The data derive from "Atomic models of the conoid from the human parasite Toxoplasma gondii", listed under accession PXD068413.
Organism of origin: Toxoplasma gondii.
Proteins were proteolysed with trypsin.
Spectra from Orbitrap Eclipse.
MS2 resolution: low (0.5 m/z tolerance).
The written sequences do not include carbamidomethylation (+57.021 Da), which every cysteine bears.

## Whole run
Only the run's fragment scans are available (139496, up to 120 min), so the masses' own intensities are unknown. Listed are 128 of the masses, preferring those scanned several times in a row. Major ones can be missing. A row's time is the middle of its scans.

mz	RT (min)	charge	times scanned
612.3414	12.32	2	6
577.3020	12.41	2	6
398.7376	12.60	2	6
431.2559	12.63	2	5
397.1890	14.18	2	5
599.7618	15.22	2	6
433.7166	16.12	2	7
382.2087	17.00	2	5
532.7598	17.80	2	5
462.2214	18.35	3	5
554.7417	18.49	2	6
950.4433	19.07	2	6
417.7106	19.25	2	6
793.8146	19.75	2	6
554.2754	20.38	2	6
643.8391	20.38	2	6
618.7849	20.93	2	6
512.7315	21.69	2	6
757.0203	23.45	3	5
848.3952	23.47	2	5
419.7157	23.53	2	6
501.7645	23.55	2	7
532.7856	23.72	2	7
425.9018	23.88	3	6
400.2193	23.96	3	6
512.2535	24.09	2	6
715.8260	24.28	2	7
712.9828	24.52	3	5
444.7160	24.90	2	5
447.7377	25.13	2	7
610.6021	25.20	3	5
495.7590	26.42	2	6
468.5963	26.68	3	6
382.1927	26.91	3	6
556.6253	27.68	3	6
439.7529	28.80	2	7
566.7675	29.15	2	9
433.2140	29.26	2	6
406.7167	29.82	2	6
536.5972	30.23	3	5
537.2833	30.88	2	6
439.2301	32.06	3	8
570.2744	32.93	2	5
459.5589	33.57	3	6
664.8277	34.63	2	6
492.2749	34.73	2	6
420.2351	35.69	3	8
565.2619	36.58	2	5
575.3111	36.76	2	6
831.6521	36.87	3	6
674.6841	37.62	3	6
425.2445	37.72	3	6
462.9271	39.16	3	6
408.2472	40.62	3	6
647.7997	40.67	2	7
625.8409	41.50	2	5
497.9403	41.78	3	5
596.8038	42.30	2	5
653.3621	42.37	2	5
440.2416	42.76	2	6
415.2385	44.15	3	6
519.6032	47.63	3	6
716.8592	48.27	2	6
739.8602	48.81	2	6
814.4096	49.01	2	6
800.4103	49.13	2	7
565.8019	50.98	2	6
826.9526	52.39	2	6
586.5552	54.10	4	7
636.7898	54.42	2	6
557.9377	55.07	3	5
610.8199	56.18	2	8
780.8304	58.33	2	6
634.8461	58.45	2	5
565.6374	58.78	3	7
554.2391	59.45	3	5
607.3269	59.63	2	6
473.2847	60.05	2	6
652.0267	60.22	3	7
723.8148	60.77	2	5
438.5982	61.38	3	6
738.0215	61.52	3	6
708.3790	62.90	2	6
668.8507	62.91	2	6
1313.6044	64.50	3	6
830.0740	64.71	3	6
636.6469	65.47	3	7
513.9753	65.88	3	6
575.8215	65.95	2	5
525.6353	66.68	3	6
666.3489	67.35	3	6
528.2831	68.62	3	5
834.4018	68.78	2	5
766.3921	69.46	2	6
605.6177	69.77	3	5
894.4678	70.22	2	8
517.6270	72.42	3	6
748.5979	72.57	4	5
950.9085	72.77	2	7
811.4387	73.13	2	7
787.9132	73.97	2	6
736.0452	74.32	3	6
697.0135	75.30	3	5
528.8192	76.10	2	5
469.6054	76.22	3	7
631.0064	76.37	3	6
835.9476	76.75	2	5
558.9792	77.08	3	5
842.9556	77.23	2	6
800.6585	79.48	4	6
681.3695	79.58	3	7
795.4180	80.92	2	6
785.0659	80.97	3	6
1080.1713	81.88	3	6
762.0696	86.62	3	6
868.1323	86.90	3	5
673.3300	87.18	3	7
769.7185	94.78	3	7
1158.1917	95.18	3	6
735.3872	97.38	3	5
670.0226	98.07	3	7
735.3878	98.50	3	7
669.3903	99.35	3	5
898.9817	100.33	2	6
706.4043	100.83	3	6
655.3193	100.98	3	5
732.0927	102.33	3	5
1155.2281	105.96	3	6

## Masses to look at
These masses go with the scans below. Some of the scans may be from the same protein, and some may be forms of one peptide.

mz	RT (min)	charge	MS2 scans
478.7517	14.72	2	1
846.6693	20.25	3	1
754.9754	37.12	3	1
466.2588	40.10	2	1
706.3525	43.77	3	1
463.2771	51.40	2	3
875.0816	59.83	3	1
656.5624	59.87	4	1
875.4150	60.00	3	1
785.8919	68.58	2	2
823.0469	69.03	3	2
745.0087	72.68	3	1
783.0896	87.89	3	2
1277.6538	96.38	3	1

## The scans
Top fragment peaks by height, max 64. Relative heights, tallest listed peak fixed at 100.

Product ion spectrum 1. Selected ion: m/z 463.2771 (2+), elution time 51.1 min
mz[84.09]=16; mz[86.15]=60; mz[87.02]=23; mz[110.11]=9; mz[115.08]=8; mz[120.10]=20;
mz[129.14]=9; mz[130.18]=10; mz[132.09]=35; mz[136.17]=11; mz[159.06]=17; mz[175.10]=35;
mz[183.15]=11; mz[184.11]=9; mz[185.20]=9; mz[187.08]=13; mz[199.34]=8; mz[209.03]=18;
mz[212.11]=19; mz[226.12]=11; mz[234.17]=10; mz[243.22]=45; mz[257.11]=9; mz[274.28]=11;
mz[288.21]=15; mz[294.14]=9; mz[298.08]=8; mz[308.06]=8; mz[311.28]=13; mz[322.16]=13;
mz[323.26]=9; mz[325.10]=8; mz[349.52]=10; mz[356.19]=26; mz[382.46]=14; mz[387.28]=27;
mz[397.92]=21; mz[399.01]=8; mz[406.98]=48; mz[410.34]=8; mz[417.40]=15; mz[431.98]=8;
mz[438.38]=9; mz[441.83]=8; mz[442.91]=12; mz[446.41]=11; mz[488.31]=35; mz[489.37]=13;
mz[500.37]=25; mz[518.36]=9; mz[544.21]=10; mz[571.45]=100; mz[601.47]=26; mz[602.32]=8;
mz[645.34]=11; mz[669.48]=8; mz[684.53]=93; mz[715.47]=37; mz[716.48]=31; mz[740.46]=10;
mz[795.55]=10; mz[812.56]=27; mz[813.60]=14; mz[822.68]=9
Fragment annotation: y1+ (175.10); a2+ (183.15); y2+ (288.21); b3-NH3+ (308.06); b3+ (325.10); y7++ (406.98); y3+ (417.40); b4+ (438.38); y4+ (488.31); y4+ isotope (489.37); y5+ (601.47); y5+ isotope (602.32); y6+ (715.47); y7+ (812.56); y7+ isotope (813.60)
Candidates, best first: {"IPNIAELR": 0.99}
Protein: Uncharacterized protein (TGRH88_041430, A0A7J6JZ97)

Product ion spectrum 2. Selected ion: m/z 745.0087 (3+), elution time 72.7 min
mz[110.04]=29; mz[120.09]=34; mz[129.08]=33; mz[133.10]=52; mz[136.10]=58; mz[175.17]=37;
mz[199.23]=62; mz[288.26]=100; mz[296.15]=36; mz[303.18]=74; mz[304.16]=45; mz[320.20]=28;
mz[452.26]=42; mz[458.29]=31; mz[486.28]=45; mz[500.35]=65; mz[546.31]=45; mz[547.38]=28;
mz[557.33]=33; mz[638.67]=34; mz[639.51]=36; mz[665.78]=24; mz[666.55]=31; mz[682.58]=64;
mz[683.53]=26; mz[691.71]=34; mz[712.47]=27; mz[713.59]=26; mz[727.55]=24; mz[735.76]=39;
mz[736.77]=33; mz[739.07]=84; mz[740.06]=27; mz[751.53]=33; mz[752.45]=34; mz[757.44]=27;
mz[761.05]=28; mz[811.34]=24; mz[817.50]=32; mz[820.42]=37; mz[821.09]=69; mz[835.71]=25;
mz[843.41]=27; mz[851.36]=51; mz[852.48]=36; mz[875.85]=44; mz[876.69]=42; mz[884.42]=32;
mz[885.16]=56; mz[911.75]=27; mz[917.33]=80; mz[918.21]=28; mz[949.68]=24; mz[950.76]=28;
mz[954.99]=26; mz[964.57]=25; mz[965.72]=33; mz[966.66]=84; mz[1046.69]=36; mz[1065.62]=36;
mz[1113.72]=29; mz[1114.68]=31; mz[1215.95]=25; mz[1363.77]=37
Fragment annotation: imm(H) (110.04); imm(F) (120.09); imm(Y) (136.10); y1+ (175.17); y2+ (288.26); b3+ (303.18); y4+ (500.35); y9++ (557.33); y11++ (682.58); y6+ (751.53); b6+ (757.44); y13++ (820.42); y14++ (884.42); b16-H2O++ (964.57); y9+ (1113.72); y11+ (1363.77)
Candidates, best first: {"AACYQYLSYFSQNHPDLR": 0.99}
Protein: Uncharacterized protein (TGRH88_041430, A0A7J6JZ97)

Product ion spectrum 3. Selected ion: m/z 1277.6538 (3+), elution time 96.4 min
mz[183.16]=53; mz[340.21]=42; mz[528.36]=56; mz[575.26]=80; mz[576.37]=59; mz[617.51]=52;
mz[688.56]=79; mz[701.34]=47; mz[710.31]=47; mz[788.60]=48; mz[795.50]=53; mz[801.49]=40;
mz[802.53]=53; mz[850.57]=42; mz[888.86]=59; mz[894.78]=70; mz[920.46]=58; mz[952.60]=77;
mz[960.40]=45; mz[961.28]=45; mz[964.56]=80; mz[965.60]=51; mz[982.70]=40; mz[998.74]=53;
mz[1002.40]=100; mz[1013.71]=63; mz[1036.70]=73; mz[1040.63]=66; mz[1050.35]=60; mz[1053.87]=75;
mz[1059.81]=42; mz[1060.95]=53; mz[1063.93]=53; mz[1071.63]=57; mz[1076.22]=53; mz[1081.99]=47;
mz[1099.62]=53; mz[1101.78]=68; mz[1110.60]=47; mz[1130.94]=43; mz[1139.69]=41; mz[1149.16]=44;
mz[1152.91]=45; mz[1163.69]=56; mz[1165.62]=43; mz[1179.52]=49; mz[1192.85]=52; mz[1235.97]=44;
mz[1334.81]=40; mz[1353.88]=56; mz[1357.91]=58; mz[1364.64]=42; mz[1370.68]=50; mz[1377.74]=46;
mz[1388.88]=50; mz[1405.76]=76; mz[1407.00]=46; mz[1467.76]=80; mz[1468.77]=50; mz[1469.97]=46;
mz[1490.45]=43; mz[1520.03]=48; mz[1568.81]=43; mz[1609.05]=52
Fragment annotation: none
Candidates, best first: not identified

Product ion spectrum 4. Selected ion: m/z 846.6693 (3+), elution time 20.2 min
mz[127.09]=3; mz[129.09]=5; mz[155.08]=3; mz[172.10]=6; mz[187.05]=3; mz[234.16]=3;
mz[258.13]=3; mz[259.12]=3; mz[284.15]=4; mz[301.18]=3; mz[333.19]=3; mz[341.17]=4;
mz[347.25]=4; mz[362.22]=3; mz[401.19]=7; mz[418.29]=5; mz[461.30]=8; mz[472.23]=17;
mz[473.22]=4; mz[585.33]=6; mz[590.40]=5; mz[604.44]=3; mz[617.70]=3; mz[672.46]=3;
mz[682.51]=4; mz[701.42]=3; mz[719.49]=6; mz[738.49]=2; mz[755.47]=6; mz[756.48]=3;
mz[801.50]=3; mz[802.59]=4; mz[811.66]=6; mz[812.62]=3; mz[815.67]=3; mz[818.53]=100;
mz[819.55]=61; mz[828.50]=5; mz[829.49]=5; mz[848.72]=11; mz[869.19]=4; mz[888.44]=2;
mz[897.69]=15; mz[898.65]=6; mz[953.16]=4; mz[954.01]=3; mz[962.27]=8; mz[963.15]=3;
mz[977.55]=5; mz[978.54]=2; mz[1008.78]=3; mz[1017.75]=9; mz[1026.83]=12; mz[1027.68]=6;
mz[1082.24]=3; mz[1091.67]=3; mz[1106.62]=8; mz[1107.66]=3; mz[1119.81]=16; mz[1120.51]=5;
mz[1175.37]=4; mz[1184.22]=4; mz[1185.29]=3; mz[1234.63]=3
Fragment annotation: b2+ (172.10); b3+ (301.18); y3+ (333.19); y5+ (461.30); y6+ (590.40); y12++ (682.51); y7-H2O+ (701.42); y7+ (719.49); y14++ (811.66); y8+ (848.72); y15++ (869.19); y16++ (897.69); y17++ (962.27); y9+ (977.55); y9+ isotope (978.54); y18-H2O++ (1017.75); y18++ (1026.83); y10+ (1106.62); y10+ isotope (1107.66); y20++ (1119.81); y21++ (1184.22); y11+ (1234.63)
Candidates, best first: {"GNEGEEEGDEEEKEEEEEGATGR": 0.99}
Protein: Uncharacterized protein (TGRH88_041430, A0A7J6JZ97)

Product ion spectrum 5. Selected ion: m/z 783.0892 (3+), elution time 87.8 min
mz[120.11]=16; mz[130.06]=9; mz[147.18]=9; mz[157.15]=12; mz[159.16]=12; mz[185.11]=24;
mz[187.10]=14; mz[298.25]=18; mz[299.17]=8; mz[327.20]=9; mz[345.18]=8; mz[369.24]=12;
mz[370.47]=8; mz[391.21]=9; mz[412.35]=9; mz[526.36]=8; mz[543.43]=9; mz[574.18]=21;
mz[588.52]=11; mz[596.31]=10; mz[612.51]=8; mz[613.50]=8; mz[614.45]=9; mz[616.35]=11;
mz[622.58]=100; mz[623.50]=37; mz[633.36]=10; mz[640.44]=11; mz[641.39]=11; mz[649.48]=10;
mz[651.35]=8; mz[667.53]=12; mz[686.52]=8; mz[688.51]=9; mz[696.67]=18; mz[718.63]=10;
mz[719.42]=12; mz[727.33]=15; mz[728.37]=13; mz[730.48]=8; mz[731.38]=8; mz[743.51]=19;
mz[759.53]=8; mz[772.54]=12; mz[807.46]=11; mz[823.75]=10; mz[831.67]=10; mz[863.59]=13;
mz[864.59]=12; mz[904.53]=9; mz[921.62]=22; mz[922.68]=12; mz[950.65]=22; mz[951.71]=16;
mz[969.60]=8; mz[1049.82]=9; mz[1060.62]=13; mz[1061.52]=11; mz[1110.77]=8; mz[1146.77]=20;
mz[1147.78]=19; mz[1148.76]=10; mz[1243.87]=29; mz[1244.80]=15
Fragment annotation: imm(F) (120.11); y1+ (147.18); a2+ (157.15); b3+ (298.25); b4+ (369.24); a5+ (412.35); y5+ (588.52); b7+ (614.45); y12++ (622.58); b9+ (772.54); y8+ (863.59); y9+ (950.65); y9+ isotope (951.71); y10+ (1049.82); y11+ (1146.77); y12+ (1243.87); y12+ isotope (1244.80)
Candidates, best first: {"ALLAASSASASSSPPVSGFASLLQK": 0.99}
Protein: Uncharacterized protein (TGRH88_041430, A0A7J6JZ97)

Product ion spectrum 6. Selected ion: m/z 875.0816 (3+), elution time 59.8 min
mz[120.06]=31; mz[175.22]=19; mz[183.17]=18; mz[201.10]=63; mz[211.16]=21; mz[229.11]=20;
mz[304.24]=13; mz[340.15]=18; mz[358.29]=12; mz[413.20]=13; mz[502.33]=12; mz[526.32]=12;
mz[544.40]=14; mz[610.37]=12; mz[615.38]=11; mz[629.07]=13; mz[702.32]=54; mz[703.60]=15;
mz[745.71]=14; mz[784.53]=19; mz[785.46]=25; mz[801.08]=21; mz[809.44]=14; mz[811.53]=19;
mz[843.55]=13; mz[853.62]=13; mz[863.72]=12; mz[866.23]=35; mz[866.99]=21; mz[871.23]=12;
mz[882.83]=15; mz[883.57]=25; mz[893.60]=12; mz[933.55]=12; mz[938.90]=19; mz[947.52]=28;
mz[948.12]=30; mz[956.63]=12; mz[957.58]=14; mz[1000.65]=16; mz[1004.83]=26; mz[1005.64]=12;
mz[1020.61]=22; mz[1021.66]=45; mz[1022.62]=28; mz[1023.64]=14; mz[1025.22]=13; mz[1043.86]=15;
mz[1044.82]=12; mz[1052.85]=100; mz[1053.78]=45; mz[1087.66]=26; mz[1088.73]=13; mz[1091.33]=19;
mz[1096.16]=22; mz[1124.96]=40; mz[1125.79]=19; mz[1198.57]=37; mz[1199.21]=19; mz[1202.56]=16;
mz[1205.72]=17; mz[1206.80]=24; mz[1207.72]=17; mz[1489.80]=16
Fragment annotation: imm(F) (120.06); y1+ (175.22); a2+ (201.10); b2-H2O+ (211.16); b2+ (229.11); b3-H2O+ (358.29); b5-H2O+ (502.33); y10++ (544.40); y5+ (610.37); y14++ (745.71); y7+ (784.53); y15++ (809.44); y16++ (882.83); y17++ (947.52); y9+ (1000.65); y19++ (1052.85); y10+ (1087.66); y10+ isotope (1088.73); y20++ (1096.16); y21++ (1124.96); y11+ (1202.56); y14+ (1489.80)
Candidates, best first: {"EVFGSPLEFQSAEDSTDSSGLHKR": 0.99}
Protein: Uncharacterized protein (TGRH88_041430, A0A7J6JZ97)

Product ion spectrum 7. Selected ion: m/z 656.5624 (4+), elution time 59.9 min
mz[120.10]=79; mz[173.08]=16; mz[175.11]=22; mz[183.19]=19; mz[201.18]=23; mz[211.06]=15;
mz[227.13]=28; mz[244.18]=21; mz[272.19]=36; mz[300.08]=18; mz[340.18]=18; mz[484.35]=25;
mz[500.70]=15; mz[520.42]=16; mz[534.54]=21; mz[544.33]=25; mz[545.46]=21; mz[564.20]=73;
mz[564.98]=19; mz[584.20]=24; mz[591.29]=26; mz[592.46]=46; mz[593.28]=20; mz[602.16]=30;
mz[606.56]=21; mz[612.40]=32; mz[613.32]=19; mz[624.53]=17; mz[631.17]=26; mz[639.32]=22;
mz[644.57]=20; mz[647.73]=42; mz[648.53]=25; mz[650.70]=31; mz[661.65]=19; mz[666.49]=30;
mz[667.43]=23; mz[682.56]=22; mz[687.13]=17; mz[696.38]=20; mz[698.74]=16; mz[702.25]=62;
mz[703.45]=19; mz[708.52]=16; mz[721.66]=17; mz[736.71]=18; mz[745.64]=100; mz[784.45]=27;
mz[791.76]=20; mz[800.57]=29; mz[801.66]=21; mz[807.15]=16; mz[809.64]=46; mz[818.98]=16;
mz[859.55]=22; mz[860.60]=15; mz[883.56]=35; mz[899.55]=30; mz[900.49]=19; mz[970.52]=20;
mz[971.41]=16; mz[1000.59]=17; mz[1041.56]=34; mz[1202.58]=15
Same neutral mass as scan 6, at another charge and at about the same time. Recurring here: scan 6's y1+, y7+, y9+, y10++, y11+, y14++ and y15++.
Fragment annotation: imm(F) (120.10); y1+ (175.11); a2+ (201.18); b2-H2O+ (211.06); b5+ (520.42); y10++ (544.33); y5-H2O+ (592.46); y5-H2O+ isotope (593.28); y12++ (666.49); y14++ (745.64); y7+ (784.45); y15++ (809.64); b8+ (859.55); b8+ isotope (860.60); y8+ (899.55); y8+ isotope (900.49); y9+ (1000.59); y11+ (1202.58)
Candidates, best first: {"EVFGSPLEFQSAEDSTDSSGLHKR": 0.99}
Protein: Uncharacterized protein (TGRH88_041430, A0A7J6JZ97)

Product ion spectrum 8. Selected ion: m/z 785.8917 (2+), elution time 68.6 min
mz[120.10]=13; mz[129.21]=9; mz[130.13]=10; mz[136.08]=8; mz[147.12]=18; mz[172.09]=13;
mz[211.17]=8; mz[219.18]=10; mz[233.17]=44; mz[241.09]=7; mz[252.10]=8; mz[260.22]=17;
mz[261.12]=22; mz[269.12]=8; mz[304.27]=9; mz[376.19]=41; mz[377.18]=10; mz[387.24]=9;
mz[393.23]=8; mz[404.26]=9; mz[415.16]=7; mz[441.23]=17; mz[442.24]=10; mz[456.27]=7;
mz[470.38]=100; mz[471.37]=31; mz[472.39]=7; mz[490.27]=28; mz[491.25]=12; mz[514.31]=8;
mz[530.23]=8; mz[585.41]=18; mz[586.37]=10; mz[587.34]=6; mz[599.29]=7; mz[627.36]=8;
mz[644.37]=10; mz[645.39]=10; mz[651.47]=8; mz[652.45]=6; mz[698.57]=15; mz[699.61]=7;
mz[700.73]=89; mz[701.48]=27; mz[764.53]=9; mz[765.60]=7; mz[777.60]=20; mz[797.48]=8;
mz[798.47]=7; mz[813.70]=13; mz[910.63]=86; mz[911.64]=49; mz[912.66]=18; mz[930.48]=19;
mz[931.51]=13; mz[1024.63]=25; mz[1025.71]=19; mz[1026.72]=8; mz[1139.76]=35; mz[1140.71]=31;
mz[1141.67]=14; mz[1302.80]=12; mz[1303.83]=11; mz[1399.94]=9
Fragment annotation: y1-H2O+ (129.21); y1-NH3+ (130.13); imm(Y) (136.08); y1+ (147.12); b2+ (172.09); a3+ (241.09); b3-NH3+ (252.10); y2+ (260.22); b3+ (269.12); a4+ (404.26); b4-NH3+ (415.16); y4+ (470.38); y4+ isotope (471.37); b5-NH3+ (530.23); y5+ (585.41); b6-NH3+ (644.37); y6+ (698.57); y6+ isotope (699.61); y12++ (700.73); y8+ (910.63); y8+ isotope (911.64); y9+ (1024.63); y9+ isotope (1025.71); y10+ (1139.76); y10+ isotope (1140.71); y11+ (1302.80); y11+ isotope (1303.83)
Candidates, best first: {"GNPYDNPDIDPLIK": 0.99}
Protein: Uncharacterized protein (TGRH88_041430, A0A7J6JZ97)

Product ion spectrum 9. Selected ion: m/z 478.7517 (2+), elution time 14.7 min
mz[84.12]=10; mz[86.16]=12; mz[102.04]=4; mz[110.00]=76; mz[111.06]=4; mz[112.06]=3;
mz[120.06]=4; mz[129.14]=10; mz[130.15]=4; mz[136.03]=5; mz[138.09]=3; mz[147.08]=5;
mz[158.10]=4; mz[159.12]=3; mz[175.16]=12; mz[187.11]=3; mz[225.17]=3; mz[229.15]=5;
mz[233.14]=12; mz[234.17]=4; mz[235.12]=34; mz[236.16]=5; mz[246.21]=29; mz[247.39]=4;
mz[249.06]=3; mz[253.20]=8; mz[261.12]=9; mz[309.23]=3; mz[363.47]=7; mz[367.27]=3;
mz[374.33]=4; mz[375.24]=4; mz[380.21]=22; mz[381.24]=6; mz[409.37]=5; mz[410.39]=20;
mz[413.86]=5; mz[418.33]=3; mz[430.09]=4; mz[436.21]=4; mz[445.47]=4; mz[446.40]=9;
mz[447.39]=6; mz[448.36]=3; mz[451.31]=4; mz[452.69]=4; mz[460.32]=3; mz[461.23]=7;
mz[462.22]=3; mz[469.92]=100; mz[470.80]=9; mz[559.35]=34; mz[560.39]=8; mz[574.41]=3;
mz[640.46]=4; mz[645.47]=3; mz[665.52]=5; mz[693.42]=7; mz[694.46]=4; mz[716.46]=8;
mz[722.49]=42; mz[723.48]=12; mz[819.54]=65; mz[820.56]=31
Fragment annotation: imm(L/I) (86.16); imm(Y) (136.03); y1-NH3+ (158.10); y1+ (175.16); y2-NH3+ (229.15); b2+ (235.12); y2+ (246.21); y3+ (375.24); b3-H2O+ (380.21); y7++ (410.39); y4+ (446.40); precursor-H2O++ (469.92); y5+ (559.35); y5+ isotope (560.39); b6-H2O+ (693.42); b6-H2O+ isotope (694.46); y6+ (722.49); y6+ isotope (723.48); y7+ (819.54); y7+ isotope (820.56)
Candidates, best first: {"HPYLAEAR": 0.99}
Protein: Uncharacterized protein (TGRH88_041430, A0A7J6JZ97)

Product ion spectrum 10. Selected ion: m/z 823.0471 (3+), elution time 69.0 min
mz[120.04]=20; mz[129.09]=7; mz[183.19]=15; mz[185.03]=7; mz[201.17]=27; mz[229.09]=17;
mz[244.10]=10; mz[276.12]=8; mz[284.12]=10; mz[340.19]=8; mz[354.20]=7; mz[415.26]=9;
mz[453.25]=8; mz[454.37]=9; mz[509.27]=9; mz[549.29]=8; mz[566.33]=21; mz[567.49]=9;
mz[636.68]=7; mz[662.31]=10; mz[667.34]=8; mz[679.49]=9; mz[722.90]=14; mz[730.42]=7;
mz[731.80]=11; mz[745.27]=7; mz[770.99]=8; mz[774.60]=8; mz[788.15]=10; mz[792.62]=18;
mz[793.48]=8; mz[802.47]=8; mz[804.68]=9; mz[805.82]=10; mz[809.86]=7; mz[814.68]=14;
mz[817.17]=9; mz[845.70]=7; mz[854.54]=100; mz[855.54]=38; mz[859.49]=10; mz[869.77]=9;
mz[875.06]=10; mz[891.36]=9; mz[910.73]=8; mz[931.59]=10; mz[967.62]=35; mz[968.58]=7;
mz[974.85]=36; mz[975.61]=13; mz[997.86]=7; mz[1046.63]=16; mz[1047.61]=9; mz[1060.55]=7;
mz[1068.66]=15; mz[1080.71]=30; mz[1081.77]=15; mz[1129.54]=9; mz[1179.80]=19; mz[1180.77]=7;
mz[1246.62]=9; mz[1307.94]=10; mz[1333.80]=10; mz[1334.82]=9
Relative to scan 7, the neutral mass is about 156.10 Da lighter. Shared peaks include that scan's b8+. Moved by the same mass, divided by the ion's charge: that scan's y14++ to 667.34 (y13++ here), y15++ to 731.80 (y14++ here).
Fragment annotation: imm(F) (120.04); y1-H2O+ (129.09); a2+ (201.17); b2+ (229.09); y2+ (284.12); b4-H2O+ (415.26); y4+ (454.37); y13++ (667.34); b7+ (730.42); y14++ (731.80); precursor-H2O+++ (817.17); b8+ (859.49); y16++ (869.77); y9+ (931.59); y18++ (974.85); y10+ or y20++ (1046.63); y12+ (1246.62); y13+ (1333.80); y13+ isotope (1334.82)
Candidates, best first: {"EVFGSPLEFQSAEDSTDSSGLHK": 0.99}
Protein: Uncharacterized protein (TGRH88_041430, A0A7J6JZ97)

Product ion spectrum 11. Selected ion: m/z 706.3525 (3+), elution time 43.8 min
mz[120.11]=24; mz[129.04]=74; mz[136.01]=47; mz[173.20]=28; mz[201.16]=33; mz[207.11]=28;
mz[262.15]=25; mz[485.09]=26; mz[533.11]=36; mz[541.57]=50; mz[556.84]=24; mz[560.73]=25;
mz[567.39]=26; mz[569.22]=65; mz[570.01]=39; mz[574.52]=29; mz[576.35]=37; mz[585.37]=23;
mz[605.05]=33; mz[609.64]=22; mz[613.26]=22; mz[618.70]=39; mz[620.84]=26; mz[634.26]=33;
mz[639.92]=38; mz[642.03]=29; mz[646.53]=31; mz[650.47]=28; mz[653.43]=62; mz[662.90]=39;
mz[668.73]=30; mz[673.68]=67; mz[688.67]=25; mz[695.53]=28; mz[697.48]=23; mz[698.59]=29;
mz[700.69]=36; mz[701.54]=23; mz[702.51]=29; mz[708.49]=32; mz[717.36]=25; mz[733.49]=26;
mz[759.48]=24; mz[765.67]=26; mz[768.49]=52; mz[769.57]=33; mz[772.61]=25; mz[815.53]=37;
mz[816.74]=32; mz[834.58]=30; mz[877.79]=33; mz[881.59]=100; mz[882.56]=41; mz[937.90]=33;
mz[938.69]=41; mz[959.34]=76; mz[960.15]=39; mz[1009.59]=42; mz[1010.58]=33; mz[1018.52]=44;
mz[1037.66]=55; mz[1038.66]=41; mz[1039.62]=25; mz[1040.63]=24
Fragment annotation: a2+ (173.20); b2+ (201.16); y2+ (262.15); b10++ (569.22); y10-H2O++ (574.52); y15+++ (585.37); y16+++ (639.92); y5+ (653.43); y17+++ (673.68); precursor-H2O+++ (700.69); y13++ (765.67); y6+ (768.49); y6+ isotope (769.57); b7+ (815.53); y15++ (877.79); y7+ (881.59); y7+ isotope (882.56); y16++ (959.34); y17++ (1009.59); y9+ (1037.66); y9+ isotope (1038.66)
Candidates, best first: {"VTYSHVQHQGVLDYVESR": 0.99}
Protein: Uncharacterized protein (TGME49_316250, A0A125YR48)

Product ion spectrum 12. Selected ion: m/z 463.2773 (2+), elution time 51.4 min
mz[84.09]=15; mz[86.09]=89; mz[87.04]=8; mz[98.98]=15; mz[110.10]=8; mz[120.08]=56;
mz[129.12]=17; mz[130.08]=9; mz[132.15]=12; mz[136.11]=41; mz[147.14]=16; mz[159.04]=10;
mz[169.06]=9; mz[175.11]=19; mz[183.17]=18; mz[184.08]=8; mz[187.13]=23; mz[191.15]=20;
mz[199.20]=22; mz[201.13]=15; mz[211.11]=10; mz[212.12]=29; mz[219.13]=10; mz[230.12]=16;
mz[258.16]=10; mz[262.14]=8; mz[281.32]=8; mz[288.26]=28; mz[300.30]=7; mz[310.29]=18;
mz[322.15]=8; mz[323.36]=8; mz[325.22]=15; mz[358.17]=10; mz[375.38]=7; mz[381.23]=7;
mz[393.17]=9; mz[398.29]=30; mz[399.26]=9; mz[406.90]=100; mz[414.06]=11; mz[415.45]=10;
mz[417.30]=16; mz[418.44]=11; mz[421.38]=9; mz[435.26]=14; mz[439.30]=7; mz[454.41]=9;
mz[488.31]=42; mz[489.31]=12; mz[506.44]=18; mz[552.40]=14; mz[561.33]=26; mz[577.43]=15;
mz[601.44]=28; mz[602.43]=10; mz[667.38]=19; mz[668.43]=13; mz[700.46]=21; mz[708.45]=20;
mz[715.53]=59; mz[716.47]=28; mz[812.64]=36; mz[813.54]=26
The same precursor as scan 1 and at about the same time. Recurring here: that scan's y1+, y2+, y3+, y4+, y5+, y6+, y7+ and y7++.
Fragment annotation: y1+ (175.11); a2+ (183.17); b2+ (211.11); y2+ (288.26); b3+ (325.22); y7++ (406.90); y3+ (417.30); precursor-H2O++ (454.41); y4+ (488.31); y4+ isotope (489.31); y5+ (601.44); y5+ isotope (602.43); y6+ (715.53); y6+ isotope (716.47); y7+ (812.64)
Candidates, best first: {"IPNIAELR": 0.99}
Protein: Uncharacterized protein (TGRH88_041430, A0A7J6JZ97)

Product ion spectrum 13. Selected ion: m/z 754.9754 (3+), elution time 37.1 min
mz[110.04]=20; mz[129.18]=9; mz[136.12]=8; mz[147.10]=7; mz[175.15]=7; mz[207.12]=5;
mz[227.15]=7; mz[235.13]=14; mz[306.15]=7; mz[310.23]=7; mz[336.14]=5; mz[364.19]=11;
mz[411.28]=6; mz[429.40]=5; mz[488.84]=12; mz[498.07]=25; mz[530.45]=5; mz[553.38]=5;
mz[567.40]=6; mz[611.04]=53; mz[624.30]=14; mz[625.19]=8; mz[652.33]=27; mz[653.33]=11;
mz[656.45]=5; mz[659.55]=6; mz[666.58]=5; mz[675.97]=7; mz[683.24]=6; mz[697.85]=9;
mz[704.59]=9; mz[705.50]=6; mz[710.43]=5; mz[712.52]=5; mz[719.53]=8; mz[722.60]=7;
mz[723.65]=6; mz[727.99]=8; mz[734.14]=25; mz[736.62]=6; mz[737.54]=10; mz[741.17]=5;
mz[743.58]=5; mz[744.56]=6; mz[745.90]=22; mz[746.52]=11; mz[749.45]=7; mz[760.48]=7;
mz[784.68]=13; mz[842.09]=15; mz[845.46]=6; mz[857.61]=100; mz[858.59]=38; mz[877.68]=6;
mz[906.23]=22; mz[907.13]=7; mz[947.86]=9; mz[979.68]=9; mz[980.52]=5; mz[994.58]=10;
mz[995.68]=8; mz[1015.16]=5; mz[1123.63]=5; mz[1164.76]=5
Fragment annotation: imm(H) (110.04); y1-H2O+ (129.18); imm(Y) (136.12); y1+ (147.10); a2+ (207.12); b2+ (235.13); b3+ (306.15); y2+ (310.23); y3+ (411.28); y12++ (675.97); y13++ (704.59); y6+ (744.56); b15++ (760.48); y14++ (784.68); y15++ (842.09); y17++ (906.23); y18++ (979.68); y19++ (1015.16); y10+ (1164.76)
Candidates, best first: {"M[+15.9949]SAM[+15.9949]GADCGGEGPHEFSVTYK": 0.99}
Protein: Uncharacterized protein (TGME49_316250, A0A125YR48)

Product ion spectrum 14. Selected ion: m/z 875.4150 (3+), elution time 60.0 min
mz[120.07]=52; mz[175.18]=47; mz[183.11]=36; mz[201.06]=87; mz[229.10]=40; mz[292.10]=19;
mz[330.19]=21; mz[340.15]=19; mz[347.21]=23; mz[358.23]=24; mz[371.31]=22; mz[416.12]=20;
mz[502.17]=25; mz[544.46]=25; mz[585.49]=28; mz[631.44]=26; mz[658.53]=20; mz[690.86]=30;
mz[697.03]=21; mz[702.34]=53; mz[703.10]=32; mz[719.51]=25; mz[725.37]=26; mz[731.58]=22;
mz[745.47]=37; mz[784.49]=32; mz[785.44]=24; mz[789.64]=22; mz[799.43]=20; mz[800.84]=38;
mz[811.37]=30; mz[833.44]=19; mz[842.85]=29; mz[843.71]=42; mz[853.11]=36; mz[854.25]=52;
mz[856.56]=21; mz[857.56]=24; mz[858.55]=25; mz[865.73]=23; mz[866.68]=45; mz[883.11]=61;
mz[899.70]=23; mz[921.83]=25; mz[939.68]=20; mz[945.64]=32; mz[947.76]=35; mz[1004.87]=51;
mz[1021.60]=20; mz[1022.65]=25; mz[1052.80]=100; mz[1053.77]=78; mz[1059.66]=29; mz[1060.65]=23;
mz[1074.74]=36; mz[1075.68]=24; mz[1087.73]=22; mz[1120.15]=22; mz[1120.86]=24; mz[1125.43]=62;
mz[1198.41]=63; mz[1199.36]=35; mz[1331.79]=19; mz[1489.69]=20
Fragment annotation: imm(F) (120.07); y1+ (175.18); a2+ (201.06); b2+ (229.10); b3-H2O+ (358.23); b5-H2O+ (502.17); y10++ (544.46); y14++ (745.47); y7+ (784.49); y22+++ (799.43); b16-H2O++ (854.25); y16++ (883.11); y8+ (899.70); y17++ (947.76); y19++ (1052.80); y10+ or y20-NH3++ (1087.73); y22++ (1198.41); y12+ (1331.79); y14+ (1489.69)
Candidates, best first: {"EVFGSPLEFQSAEDSTDSSGLHKR isolated at M+1": 0.90}
Protein: Uncharacterized protein (TGRH88_041430, A0A7J6JZ97)

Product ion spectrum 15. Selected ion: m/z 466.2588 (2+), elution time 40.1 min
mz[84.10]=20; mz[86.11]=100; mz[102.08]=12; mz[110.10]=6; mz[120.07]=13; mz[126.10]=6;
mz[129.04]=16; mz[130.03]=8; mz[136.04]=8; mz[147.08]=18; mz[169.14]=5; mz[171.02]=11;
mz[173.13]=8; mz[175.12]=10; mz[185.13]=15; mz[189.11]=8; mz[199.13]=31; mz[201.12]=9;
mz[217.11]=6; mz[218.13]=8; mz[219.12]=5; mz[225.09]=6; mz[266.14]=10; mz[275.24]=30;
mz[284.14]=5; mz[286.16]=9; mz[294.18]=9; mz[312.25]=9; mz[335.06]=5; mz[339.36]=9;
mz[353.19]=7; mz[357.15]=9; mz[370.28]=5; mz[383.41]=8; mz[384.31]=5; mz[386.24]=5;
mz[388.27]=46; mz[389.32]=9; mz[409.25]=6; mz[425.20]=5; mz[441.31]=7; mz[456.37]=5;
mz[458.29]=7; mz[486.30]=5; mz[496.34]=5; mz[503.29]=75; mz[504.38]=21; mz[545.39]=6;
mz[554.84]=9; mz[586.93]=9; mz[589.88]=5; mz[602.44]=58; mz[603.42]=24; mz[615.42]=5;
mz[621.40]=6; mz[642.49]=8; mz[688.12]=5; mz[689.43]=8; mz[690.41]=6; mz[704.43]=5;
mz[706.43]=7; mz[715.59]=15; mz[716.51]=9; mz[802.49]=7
Fragment annotation: imm(L/I) (86.11); a1+ (102.08); y1-H2O+ (129.04); y1+ (147.08); a2+ (189.11); b2-H2O+ (199.13); y2-NH3+ (201.12); b2+ (217.11); y2+ (218.13); y3+ (275.24); b3-H2O+ (312.25); y4-H2O+ (370.28); y4+ (388.27); y4+ isotope (389.32); y5-NH3+ (486.30); y5+ (503.29); y5+ isotope (504.38); y6+ (602.44); y6+ isotope (603.42); y7+ (715.59); y7+ isotope (716.51); y8+ (802.49)
Candidates, best first: {"ESLVDLGAK": 0.99}
Protein: Uncharacterized protein (TGME49_316250, A0A125YR48)

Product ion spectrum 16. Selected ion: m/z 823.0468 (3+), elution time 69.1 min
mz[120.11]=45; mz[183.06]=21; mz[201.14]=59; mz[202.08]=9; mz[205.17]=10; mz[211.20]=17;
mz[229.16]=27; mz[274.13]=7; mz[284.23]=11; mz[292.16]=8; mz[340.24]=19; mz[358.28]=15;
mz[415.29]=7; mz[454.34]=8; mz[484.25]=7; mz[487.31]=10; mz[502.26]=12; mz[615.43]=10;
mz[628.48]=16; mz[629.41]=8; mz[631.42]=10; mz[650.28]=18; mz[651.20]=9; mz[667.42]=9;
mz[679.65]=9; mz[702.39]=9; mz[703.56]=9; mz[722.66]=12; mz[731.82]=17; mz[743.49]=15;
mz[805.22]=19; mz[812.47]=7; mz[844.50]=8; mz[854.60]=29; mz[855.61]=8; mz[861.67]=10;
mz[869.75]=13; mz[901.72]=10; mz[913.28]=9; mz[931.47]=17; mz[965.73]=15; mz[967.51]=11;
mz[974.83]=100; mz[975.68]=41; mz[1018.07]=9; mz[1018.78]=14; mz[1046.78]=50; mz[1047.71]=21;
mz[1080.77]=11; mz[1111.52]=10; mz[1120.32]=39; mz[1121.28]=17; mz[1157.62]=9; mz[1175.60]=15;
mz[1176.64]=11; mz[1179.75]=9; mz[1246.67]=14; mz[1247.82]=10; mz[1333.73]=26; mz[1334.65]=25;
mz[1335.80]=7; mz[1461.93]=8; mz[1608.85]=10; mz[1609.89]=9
Same precursor as scan 10 and at about the same time. Recurring here: that scan's y4+, y9+, y12+, y13+, y13++, y14++, y16++ and y18++.
Fragment annotation: imm(F) (120.11); a2+ (201.14); b2-H2O+ (211.20); b2+ (229.16); y2+ (284.23); b3-H2O+ (358.28); b4-H2O+ (415.29); y4+ (454.34); b5-H2O+ (502.26); y6+ (628.48); y6+ isotope (629.41); y18+++ (650.28); y13++ (667.42); b13-H2O++ (702.39); y14-H2O++ (722.66); y14++ (731.82); y7+ (743.49); y15++ (805.22); b15++ (812.47); y8+ (844.50); y16++ (869.75); y9+ (931.47); y18-H2O++ (965.73); y18++ (974.83); y19++ (1018.07); y20++ (1046.78); y21++ (1120.32); y11-H2O+ (1157.62); y11+ (1175.60); y11+ isotope (1176.64); y12+ (1246.67); y12+ isotope (1247.82); y13+ (1333.73); y13+ isotope (1334.65); y15+ (1608.85); y15+ isotope (1609.89)
Candidates, best first: {"EVFGSPLEFQSAEDSTDSSGLHK": 0.99}
Protein: Uncharacterized protein (TGRH88_041430, A0A7J6JZ97)

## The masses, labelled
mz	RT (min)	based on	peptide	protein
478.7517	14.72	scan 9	HPYLAEAR	Uncharacterized protein (A0A7J6JZ97)
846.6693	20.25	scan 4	GNEGEEEGDEEEKEEEEEGATGR	Uncharacterized protein (A0A7J6JZ97)
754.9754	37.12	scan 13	M[+15.9949]SAM[+15.9949]GADCGGEGPHEFSVTYK	Uncharacterized protein (A0A125YR48)
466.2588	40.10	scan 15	ESLVDLGAK	Uncharacterized protein (A0A125YR48)
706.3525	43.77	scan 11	VTYSHVQHQGVLDYVESR	Uncharacterized protein (A0A125YR48)
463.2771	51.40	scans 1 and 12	IPNIAELR	Uncharacterized protein (A0A7J6JZ97)
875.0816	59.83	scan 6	EVFGSPLEFQSAEDSTDSSGLHKR	Uncharacterized protein (A0A7J6JZ97)
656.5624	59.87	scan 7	EVFGSPLEFQSAEDSTDSSGLHKR	Uncharacterized protein (A0A7J6JZ97)
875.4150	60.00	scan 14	EVFGSPLEFQSAEDSTDSSGLHKR isolated at M+1	Uncharacterized protein (A0A7J6JZ97)
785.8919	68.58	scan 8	GNPYDNPDIDPLIK	Uncharacterized protein (A0A7J6JZ97)
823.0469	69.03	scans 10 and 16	EVFGSPLEFQSAEDSTDSSGLHK	Uncharacterized protein (A0A7J6JZ97)
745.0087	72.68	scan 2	AACYQYLSYFSQNHPDLR	Uncharacterized protein (A0A7J6JZ97)
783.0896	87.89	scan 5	ALLAASSASASSSPPVSGFASLLQK	Uncharacterized protein (A0A7J6JZ97)
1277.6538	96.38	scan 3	unknown	-

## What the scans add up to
- Scans 1, 2, 4, 5, 6, 7, 8, 9, 10, 12, 14 and 16: 8 peptides of Uncharacterized protein (TGRH88_041430, A0A7J6JZ97). These scans cover residues 226-250, 302-309, 320-343, 440-462, 503-516, 555-572 and 676-683 of its 768 residues.
- Scans 11, 13 and 15: 3 peptides of Uncharacterized protein (TGME49_316250, A0A125YR48). These scans cover residues 86-94, 141-158 and 304-324 of its 394 residues.